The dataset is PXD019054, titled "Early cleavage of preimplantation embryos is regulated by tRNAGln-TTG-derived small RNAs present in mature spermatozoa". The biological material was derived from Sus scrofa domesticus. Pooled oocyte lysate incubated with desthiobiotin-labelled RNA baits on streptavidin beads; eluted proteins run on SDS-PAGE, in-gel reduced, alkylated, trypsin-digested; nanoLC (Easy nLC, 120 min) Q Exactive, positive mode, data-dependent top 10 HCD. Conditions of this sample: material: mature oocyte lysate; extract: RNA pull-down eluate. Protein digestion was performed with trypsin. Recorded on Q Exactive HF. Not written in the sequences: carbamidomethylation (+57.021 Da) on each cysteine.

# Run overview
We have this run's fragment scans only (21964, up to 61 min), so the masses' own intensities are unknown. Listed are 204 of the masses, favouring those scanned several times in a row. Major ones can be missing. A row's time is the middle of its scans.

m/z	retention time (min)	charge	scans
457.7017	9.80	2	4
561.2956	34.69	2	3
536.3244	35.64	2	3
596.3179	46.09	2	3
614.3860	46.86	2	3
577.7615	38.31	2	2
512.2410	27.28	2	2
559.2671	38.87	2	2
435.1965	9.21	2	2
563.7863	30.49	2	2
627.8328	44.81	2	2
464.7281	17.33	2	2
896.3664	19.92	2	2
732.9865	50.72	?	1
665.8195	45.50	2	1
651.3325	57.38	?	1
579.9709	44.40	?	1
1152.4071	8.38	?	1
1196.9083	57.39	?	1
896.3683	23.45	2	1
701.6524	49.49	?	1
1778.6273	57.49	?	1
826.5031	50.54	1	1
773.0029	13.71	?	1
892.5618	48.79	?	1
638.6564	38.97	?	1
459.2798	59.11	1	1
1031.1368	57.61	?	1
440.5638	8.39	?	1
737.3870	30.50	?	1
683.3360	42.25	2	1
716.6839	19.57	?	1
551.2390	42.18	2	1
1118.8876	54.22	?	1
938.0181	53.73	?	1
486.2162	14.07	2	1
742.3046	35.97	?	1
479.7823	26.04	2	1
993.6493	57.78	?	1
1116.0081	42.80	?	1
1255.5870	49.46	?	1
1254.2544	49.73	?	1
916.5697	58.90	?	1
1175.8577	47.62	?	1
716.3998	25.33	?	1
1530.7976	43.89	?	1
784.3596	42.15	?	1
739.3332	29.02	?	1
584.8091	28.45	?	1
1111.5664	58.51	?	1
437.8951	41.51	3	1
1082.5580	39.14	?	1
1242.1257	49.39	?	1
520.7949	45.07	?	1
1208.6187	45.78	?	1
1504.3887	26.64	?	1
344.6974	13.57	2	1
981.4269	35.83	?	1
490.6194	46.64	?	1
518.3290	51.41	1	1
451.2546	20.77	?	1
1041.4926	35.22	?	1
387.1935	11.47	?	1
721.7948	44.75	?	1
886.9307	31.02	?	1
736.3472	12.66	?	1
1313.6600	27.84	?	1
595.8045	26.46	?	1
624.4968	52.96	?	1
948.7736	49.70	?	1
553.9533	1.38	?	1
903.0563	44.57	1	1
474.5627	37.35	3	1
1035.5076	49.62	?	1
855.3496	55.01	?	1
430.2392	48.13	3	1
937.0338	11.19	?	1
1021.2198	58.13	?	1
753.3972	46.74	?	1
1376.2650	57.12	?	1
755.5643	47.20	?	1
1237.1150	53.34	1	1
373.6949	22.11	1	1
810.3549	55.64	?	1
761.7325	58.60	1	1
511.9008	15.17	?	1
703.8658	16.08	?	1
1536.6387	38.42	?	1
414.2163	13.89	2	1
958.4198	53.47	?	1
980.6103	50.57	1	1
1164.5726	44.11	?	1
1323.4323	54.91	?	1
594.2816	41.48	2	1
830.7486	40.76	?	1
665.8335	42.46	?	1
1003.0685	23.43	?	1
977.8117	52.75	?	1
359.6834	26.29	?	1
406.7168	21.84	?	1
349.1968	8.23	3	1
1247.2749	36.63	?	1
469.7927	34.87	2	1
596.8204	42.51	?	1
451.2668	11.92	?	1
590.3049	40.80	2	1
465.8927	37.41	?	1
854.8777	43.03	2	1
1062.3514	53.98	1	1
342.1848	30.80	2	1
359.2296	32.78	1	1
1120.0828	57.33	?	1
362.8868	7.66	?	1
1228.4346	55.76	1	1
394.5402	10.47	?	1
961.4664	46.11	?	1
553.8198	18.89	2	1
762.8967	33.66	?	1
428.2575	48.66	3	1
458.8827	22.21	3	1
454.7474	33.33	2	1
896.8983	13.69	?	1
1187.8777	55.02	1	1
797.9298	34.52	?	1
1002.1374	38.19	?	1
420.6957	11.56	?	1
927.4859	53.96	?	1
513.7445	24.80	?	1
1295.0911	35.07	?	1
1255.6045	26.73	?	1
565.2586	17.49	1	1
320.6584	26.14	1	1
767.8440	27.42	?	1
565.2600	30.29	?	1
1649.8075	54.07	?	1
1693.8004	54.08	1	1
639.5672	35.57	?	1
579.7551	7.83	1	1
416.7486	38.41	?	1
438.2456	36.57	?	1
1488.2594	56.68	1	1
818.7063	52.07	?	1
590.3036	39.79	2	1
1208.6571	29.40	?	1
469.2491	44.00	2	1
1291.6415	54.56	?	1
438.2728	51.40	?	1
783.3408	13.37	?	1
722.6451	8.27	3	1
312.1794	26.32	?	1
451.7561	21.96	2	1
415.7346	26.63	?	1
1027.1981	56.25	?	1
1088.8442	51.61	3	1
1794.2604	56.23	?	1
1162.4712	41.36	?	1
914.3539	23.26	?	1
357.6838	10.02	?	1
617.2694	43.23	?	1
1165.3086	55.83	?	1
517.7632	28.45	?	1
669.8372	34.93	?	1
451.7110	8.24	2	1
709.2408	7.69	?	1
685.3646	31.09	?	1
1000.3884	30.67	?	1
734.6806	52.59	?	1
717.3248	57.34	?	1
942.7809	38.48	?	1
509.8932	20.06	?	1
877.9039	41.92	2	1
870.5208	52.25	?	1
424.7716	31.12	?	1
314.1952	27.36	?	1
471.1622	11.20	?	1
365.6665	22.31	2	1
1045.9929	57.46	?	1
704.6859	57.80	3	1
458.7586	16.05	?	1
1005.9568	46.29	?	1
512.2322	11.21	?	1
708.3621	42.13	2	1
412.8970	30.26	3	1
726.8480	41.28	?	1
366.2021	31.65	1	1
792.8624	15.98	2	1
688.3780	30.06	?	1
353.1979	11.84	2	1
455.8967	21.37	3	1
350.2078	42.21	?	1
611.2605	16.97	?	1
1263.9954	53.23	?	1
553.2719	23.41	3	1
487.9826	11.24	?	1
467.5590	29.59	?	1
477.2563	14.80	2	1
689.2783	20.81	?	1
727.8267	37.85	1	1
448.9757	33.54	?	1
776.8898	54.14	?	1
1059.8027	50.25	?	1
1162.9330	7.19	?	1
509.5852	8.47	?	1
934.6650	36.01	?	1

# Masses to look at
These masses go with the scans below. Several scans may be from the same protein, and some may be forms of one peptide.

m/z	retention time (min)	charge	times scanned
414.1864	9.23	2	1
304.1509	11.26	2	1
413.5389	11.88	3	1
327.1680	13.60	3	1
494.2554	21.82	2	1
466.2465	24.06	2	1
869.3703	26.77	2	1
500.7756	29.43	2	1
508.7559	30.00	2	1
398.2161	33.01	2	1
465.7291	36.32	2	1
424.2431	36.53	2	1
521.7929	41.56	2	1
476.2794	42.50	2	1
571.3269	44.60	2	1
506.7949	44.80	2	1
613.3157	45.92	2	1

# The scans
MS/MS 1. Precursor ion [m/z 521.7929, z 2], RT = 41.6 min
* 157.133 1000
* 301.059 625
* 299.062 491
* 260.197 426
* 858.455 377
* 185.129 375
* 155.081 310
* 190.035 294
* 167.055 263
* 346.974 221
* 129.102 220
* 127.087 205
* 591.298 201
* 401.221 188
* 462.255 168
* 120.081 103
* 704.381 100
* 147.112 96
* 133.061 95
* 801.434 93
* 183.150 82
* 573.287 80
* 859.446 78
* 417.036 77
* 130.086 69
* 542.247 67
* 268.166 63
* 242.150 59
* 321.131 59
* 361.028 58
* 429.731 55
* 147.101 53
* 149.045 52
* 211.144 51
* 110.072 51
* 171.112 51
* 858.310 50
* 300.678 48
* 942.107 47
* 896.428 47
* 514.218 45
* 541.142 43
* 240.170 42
Best match: ALGPLESDLK
Confidence: confident, 99%
Fragment matches: internal-GP-CO (127.087), y1-H2O (129.102), y1-NH3 (130.086), y1 (147.112), internal-GP (155.081), a2 (157.133), internal-LG (171.112), internal-PL-CO (183.150), b2 (185.129), internal-PL (211.144), b3 (242.150), y2 (260.197), internal-LGP (268.166), y7²⁺ (401.221), y8²⁺ (429.731), y4 (462.255), internal-PLESD (542.247), y5-H2O (573.287), y5 (591.298), y6 (704.381), y7 (801.434), y8 (858.455)

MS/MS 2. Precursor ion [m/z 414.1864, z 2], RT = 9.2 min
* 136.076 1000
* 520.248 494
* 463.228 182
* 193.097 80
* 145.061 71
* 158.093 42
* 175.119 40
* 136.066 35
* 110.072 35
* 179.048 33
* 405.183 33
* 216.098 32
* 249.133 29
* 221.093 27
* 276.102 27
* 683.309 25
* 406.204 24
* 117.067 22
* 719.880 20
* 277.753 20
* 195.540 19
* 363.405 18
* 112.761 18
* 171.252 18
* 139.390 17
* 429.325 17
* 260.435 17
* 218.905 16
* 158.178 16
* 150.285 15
Best match: SGYGGGSSR
Confidence: confident, 99%
Fragment matches: a2 (117.067), immonium Y (136.076), b2 (145.061), y1-NH3 (158.093), y1 (175.119), internal-GY-CO (193.097), internal-GY (221.093), parent-H2O²⁺ (405.183), y4 (406.204), y5 (463.228), y6 (520.248), y7 (683.309)

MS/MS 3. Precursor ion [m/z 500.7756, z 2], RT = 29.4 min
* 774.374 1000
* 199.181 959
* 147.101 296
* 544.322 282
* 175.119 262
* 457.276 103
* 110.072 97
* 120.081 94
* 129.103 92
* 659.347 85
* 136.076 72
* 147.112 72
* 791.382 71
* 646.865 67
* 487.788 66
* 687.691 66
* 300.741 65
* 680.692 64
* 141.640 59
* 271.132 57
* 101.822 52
Best match: LIDDNAALR
Confidence: confident, 99%
Fragment matches: y1 (175.119), a2 (199.181), y5 (544.322), y6 (659.347), y7 (774.374)

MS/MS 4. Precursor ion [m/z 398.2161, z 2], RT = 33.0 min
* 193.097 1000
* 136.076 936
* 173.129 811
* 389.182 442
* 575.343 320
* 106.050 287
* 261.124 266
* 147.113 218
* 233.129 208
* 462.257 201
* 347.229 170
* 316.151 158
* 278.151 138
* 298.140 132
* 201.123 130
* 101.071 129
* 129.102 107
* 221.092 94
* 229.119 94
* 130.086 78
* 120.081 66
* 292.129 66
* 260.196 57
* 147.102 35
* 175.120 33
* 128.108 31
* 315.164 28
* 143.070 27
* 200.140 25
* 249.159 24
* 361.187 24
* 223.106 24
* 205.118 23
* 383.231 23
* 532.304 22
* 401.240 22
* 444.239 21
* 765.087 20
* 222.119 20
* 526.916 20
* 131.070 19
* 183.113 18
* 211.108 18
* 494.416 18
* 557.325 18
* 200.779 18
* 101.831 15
Best match: GYIDSLK
Confidence: confident, 99%
Fragment matches: y1-H2O (129.102), y1-NH3 (130.086), immonium Y (136.076), y1 (147.113), internal-SL-CO (173.129), internal-SL-H2O (183.113), a2 (193.097), internal-SL (201.123), b2 (221.092), internal-ID (229.119), y2 (260.196), internal-IDS-H2O (298.140), internal-IDS (316.151), y3 (347.229), y4 (462.257), y5-H2O (557.325), y5 (575.343)

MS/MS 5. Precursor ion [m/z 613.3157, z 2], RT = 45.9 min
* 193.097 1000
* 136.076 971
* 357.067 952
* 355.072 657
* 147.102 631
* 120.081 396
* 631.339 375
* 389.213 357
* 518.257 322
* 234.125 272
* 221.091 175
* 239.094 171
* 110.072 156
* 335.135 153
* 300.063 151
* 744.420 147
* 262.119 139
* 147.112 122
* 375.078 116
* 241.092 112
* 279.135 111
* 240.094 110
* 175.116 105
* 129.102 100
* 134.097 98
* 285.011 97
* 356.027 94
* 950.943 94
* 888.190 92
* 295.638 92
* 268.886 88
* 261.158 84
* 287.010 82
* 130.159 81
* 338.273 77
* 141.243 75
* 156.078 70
Best match: GYNFLIENQK
Confidence: confident, 99%
Fragment matches: immonium F (120.081), y1-H2O (129.102), immonium Y (136.076), y1 (147.112), a2 (193.097), b2 (221.091), internal-NF-CO (234.125), internal-FL (261.158), internal-NF (262.119), b3 (335.135), y3 (389.213), y4 (518.257), y5 (631.339), y6 (744.420)

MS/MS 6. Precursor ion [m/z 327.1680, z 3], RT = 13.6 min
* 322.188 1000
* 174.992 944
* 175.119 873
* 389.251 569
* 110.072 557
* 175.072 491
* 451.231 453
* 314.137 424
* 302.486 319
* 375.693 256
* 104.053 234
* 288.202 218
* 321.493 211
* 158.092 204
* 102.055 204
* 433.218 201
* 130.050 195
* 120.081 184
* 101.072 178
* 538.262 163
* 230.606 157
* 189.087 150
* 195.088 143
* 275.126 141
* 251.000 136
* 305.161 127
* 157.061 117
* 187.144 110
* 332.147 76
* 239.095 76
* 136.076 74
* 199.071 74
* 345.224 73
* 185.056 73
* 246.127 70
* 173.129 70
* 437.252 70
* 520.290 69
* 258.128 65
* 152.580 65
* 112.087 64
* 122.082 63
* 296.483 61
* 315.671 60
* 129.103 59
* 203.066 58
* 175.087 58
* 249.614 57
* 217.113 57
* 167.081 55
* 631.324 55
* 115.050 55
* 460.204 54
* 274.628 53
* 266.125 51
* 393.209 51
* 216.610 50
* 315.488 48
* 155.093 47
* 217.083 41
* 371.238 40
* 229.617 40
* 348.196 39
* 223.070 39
Best match: GHHQMTIR
Confidence: confident, 99%
Fragment matches: immonium Q (101.072), immonium M (104.053), immonium H (110.072), immonium R-NH3 (112.087), y1-NH3 (158.092), y1 (175.119), b2 (195.088), b4²⁺ (230.606), y2 (288.202), b3-H2O (314.137), y5-H2O²⁺ (315.671), parent-NH3³⁺ (321.493), b3 (332.147), y3-H2O (371.238), y3 (389.251), y6²⁺ (393.209), b4 (460.204), y4 (520.290), y5-NH3 (631.324)

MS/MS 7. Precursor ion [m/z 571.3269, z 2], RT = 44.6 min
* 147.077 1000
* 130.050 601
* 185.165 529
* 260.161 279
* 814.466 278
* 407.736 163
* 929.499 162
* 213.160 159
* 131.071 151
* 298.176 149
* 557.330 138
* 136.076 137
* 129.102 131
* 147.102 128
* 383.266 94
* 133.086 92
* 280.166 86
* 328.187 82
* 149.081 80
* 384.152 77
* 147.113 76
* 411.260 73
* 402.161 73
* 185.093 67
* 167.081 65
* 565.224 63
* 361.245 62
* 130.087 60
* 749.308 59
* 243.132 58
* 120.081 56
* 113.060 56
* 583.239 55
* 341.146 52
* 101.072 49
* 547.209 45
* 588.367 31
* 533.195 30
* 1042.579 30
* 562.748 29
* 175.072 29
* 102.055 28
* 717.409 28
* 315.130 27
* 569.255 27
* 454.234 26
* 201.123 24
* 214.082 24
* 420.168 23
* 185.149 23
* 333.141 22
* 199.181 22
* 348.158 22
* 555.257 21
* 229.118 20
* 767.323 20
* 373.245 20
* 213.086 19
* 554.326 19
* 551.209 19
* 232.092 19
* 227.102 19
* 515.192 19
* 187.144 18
Best match: VLDPENLTLK
Confidence: confident, 99%
Fragment matches: immonium E (102.055), y1-H2O (129.102), y1-NH3 (130.087), y1 (147.113), a2 (185.165), b2 (213.160), b3 (328.187), internal-PEN (341.146), y3 (361.245), y7²⁺ (407.736), y5 (588.367), y6 (717.409), y7 (814.466), y8 (929.499), y9 (1042.579)

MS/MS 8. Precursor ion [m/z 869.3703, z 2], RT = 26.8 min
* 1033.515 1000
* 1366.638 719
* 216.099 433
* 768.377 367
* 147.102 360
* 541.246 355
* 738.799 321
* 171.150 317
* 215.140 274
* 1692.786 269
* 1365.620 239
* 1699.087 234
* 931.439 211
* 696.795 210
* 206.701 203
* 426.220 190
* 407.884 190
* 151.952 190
Best match: VVM(ox)DGCEYNLDNHR
Confidence: probable, 90%
Fragment matches: a2 (171.150), y3 (426.220), y4 (541.246), y6 (768.377), y7 (931.439)

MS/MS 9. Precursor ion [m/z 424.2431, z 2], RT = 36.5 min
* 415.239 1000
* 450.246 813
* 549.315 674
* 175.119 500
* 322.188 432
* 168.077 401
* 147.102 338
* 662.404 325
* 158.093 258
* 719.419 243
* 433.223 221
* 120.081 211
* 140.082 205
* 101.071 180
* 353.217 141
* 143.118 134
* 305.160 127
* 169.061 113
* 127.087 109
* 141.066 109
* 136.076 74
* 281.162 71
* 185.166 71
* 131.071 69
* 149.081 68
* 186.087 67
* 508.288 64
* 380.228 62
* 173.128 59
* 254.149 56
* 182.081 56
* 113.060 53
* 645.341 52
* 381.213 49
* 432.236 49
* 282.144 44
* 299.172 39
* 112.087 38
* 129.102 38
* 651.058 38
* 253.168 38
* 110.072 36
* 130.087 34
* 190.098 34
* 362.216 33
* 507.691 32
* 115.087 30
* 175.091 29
Best match: QGLVQFR
Confidence: confident, 99%
Fragment matches: a1 (101.071), immonium R-NH3 (112.087), immonium F (120.081), a2 (158.093), b2-H2O (168.077), b2-NH3 (169.061), y1 (175.119), b2 (186.087), b3-H2O (281.162), b3-NH3 (282.144), b3 (299.172), y2-NH3 (305.160), y2 (322.188), b4-H2O (380.228), b4-NH3 (381.213), parent-H2O²⁺ (415.239), y3-H2O (432.236), y3-NH3 (433.223), y3 (450.246), b5-H2O (508.288), y4 (549.315), y5 (662.404), y6 (719.419)

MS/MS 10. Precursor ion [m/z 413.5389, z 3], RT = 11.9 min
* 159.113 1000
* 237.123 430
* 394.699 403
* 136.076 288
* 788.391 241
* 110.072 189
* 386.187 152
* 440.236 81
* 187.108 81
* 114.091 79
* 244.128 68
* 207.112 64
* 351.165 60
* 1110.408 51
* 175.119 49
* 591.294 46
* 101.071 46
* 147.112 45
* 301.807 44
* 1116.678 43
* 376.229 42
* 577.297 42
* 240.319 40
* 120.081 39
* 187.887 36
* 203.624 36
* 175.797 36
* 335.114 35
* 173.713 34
Best match: SVTYPNHHQR
Confidence: confident, 99%
Fragment matches: immonium Q (101.071), immonium H (110.072), immonium Y (136.076), a2 (159.113), y1 (175.119), b2 (187.108), y6-NH3²⁺ (386.187), y6²⁺ (394.699), y3 (440.236), y4 (577.297), y6 (788.391)

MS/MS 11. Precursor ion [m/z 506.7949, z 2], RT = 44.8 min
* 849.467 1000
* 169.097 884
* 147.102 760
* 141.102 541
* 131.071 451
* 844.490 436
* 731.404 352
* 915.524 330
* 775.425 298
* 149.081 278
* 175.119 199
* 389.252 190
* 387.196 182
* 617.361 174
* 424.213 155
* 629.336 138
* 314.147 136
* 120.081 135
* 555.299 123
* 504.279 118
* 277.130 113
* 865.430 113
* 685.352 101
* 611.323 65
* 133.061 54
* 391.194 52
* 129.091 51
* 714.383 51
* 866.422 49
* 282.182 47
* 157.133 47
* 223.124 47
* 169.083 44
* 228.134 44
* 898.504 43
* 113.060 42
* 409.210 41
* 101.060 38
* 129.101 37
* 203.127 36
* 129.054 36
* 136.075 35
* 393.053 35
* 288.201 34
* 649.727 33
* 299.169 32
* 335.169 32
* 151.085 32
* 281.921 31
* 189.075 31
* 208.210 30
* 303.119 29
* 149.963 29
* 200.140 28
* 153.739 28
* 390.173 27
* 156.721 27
Best match: PALNLDTLR
Confidence: confident, 99%
Fragment matches: a2 (141.102), b2-H2O (151.085), b2 (169.097), y1 (175.119), internal-LN-CO (200.140), internal-LN (228.134), b3 (282.182), y2 (288.201), internal-ALN (299.169), y3 (389.252), y4 (504.279), y5 (617.361), y6-NH3 (714.383), y6 (731.404), y7 (844.490), y8-NH3 (898.504), y8 (915.524)

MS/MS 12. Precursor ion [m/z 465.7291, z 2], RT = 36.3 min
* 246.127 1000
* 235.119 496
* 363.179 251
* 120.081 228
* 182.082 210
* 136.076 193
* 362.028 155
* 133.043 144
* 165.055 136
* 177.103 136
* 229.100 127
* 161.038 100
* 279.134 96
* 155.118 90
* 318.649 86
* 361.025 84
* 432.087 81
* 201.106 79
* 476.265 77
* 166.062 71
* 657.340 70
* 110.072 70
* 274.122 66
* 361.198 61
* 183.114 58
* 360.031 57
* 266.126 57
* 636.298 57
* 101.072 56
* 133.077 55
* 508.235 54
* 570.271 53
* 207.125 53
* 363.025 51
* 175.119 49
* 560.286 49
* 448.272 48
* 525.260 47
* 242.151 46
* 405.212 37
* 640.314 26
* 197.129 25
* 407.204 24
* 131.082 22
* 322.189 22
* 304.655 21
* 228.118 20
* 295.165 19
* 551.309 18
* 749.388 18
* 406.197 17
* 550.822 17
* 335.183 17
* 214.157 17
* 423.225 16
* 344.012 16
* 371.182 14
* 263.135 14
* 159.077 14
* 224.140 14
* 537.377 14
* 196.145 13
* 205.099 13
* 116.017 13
Best match: CLPHQLY
Confidence: probable, 95%
Fragment matches: immonium Q (101.072), immonium H (110.072), a1 (133.043), immonium Y (136.076), y1 (182.082), a2 (246.127), b2 (274.122), y2 (295.165), b5²⁺ (318.649), internal-PHQ (363.179), y3-H2O (405.212), y3-NH3 (406.197), y3 (423.225), internal-LPHQ (476.265), b4 (508.235), y4 (560.286), b5 (636.298), y5-NH3 (640.314), y5 (657.340), b6 (749.388)

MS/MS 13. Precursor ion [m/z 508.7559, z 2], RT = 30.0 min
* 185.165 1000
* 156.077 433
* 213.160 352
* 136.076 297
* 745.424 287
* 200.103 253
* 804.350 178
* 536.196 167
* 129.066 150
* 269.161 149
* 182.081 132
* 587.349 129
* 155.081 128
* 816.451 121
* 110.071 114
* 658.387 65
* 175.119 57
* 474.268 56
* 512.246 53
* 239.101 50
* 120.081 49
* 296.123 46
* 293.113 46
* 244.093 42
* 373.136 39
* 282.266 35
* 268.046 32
Best match: VIYENEIH
Confidence: confident, 98%
Fragment matches: immonium H (110.071), immonium Y (136.076), y1 (156.077), a2 (185.165), b2 (213.160), internal-EN (244.093), y2 (269.161), internal-YE (293.113), internal-ENE (373.136), y4 (512.246), internal-YENE (536.196), y6 (804.350)

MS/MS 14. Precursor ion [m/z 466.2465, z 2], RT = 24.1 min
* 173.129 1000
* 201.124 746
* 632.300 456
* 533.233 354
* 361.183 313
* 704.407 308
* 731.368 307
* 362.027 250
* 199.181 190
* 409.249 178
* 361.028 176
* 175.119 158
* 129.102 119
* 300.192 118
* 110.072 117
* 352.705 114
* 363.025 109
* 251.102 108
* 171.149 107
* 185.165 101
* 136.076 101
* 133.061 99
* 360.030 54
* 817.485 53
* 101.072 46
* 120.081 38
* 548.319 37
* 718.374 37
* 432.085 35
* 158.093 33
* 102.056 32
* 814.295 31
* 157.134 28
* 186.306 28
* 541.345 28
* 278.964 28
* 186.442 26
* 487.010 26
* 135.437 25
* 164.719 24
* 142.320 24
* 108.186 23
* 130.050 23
Best match: SLVVGDGER
Confidence: confident, 99%
Fragment matches: immonium E (102.056), y1-NH3 (158.093), a2 (173.129), y1 (175.119), b2 (201.124), b3 (300.192), y3 (361.183), y5 (533.233), y6 (632.300), y7 (731.368)

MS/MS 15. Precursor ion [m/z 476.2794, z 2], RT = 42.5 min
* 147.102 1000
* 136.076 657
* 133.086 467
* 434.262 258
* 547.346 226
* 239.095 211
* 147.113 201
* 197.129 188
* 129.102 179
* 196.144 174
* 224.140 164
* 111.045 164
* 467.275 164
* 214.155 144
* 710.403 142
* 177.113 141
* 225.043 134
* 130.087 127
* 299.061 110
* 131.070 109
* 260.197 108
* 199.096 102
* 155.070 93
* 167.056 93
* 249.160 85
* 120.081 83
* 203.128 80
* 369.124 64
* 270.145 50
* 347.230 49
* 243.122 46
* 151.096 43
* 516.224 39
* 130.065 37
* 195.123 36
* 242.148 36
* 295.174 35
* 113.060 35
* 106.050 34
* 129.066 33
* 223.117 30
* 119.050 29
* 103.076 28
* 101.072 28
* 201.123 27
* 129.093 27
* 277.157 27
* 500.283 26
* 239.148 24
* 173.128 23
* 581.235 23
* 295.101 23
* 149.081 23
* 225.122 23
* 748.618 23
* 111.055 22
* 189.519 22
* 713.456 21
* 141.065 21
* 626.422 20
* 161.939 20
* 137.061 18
Best match: QLYLSSLK
Confidence: confident, 99%
Fragment matches: a1 (101.072), y1-H2O (129.102), y1-NH3 (130.087), immonium Y (136.076), y1 (147.113), a2 (214.155), b2-H2O (224.140), b2-NH3 (225.122), b2 (242.148), y2 (260.197), y3 (347.230), y4 (434.262), parent-H2O²⁺ (467.275), b4-H2O (500.283), y5 (547.346), y6 (710.403)

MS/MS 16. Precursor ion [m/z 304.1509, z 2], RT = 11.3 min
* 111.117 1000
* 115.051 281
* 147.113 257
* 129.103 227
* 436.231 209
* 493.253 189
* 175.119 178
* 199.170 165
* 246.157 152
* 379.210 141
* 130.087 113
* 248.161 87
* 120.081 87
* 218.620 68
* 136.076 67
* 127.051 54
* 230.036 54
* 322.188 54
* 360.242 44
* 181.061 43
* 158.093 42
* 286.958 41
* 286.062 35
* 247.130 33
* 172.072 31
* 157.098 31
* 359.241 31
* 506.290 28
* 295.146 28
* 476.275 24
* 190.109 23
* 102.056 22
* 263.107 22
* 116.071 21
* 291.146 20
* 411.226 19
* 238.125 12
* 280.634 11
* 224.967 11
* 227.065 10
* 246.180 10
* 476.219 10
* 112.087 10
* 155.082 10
Best match: GGGGGFR
Confidence: probable, 95%
Fragment matches: immonium R-NH3 (112.087), b2 (115.051), immonium F (120.081), y1-NH3 (158.093), b3 (172.072), y1 (175.119), y4²⁺ (218.620), y5²⁺ (247.130), parent-H2O²⁺ (295.146), y2 (322.188), y3 (379.210), y4 (436.231), y5 (493.253)

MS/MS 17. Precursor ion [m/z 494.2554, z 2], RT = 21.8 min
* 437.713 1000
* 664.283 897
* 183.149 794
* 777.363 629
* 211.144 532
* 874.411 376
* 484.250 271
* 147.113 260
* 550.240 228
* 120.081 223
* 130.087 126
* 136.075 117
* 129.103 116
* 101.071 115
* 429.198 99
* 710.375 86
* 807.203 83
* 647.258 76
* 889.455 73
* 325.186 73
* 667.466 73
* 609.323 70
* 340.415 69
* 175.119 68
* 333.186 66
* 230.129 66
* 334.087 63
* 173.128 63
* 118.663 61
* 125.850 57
Best match: IPLNGCGTR
Confidence: confident, 99%
Fragment matches: y1 (175.119), a2 (183.149), b2 (211.144), internal-PLN (325.186), y3 (333.186), y8-NH3²⁺ (429.198), y8²⁺ (437.713), y5 (550.240), y6-NH3 (647.258), y6 (664.283), y7 (777.363), y8 (874.411)

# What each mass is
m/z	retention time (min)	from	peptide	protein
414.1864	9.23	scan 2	SGYGGGSSR	-
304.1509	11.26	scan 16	GGGGGFR	-
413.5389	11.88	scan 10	SVTYPNHHQR	ZP2
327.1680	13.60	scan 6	GHHQMTIR	ZP2
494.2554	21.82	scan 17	IPLNGCGTR	ZP2
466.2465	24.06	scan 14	SLVVGDGER	ZP2
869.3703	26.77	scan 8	VVM(ox)DGCEYNLDNHR	ZP2
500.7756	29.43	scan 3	LIDDNAALR	ZP2
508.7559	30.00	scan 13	VIYENEIH	ZP2
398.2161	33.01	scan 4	GYIDSLK	-
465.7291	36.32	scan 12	CLPHQLY	ZP2
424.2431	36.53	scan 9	QGLVQFR	ZP2
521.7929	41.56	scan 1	ALGPLESDLK	PADI6
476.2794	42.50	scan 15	QLYLSSLK	ZP2
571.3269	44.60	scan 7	VLDPENLTLK	ZP2
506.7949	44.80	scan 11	PALNLDTLR	ZP2
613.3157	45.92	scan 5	GYNFLIENQK	ZP2

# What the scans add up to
- Scans 3, 5, 6, 7, 8, 9, 10, 11, 12, 13, 14, 15 and 17: 13 peptides of Zona pellucida sperm-binding protein 2 (ZP2, P42099). These scans cover residues 88-97, 109-125, 184-192, 205-214, 328-339, 388-396, 411-426, 434-441, 559-572 and 581-590 of its 716 residues.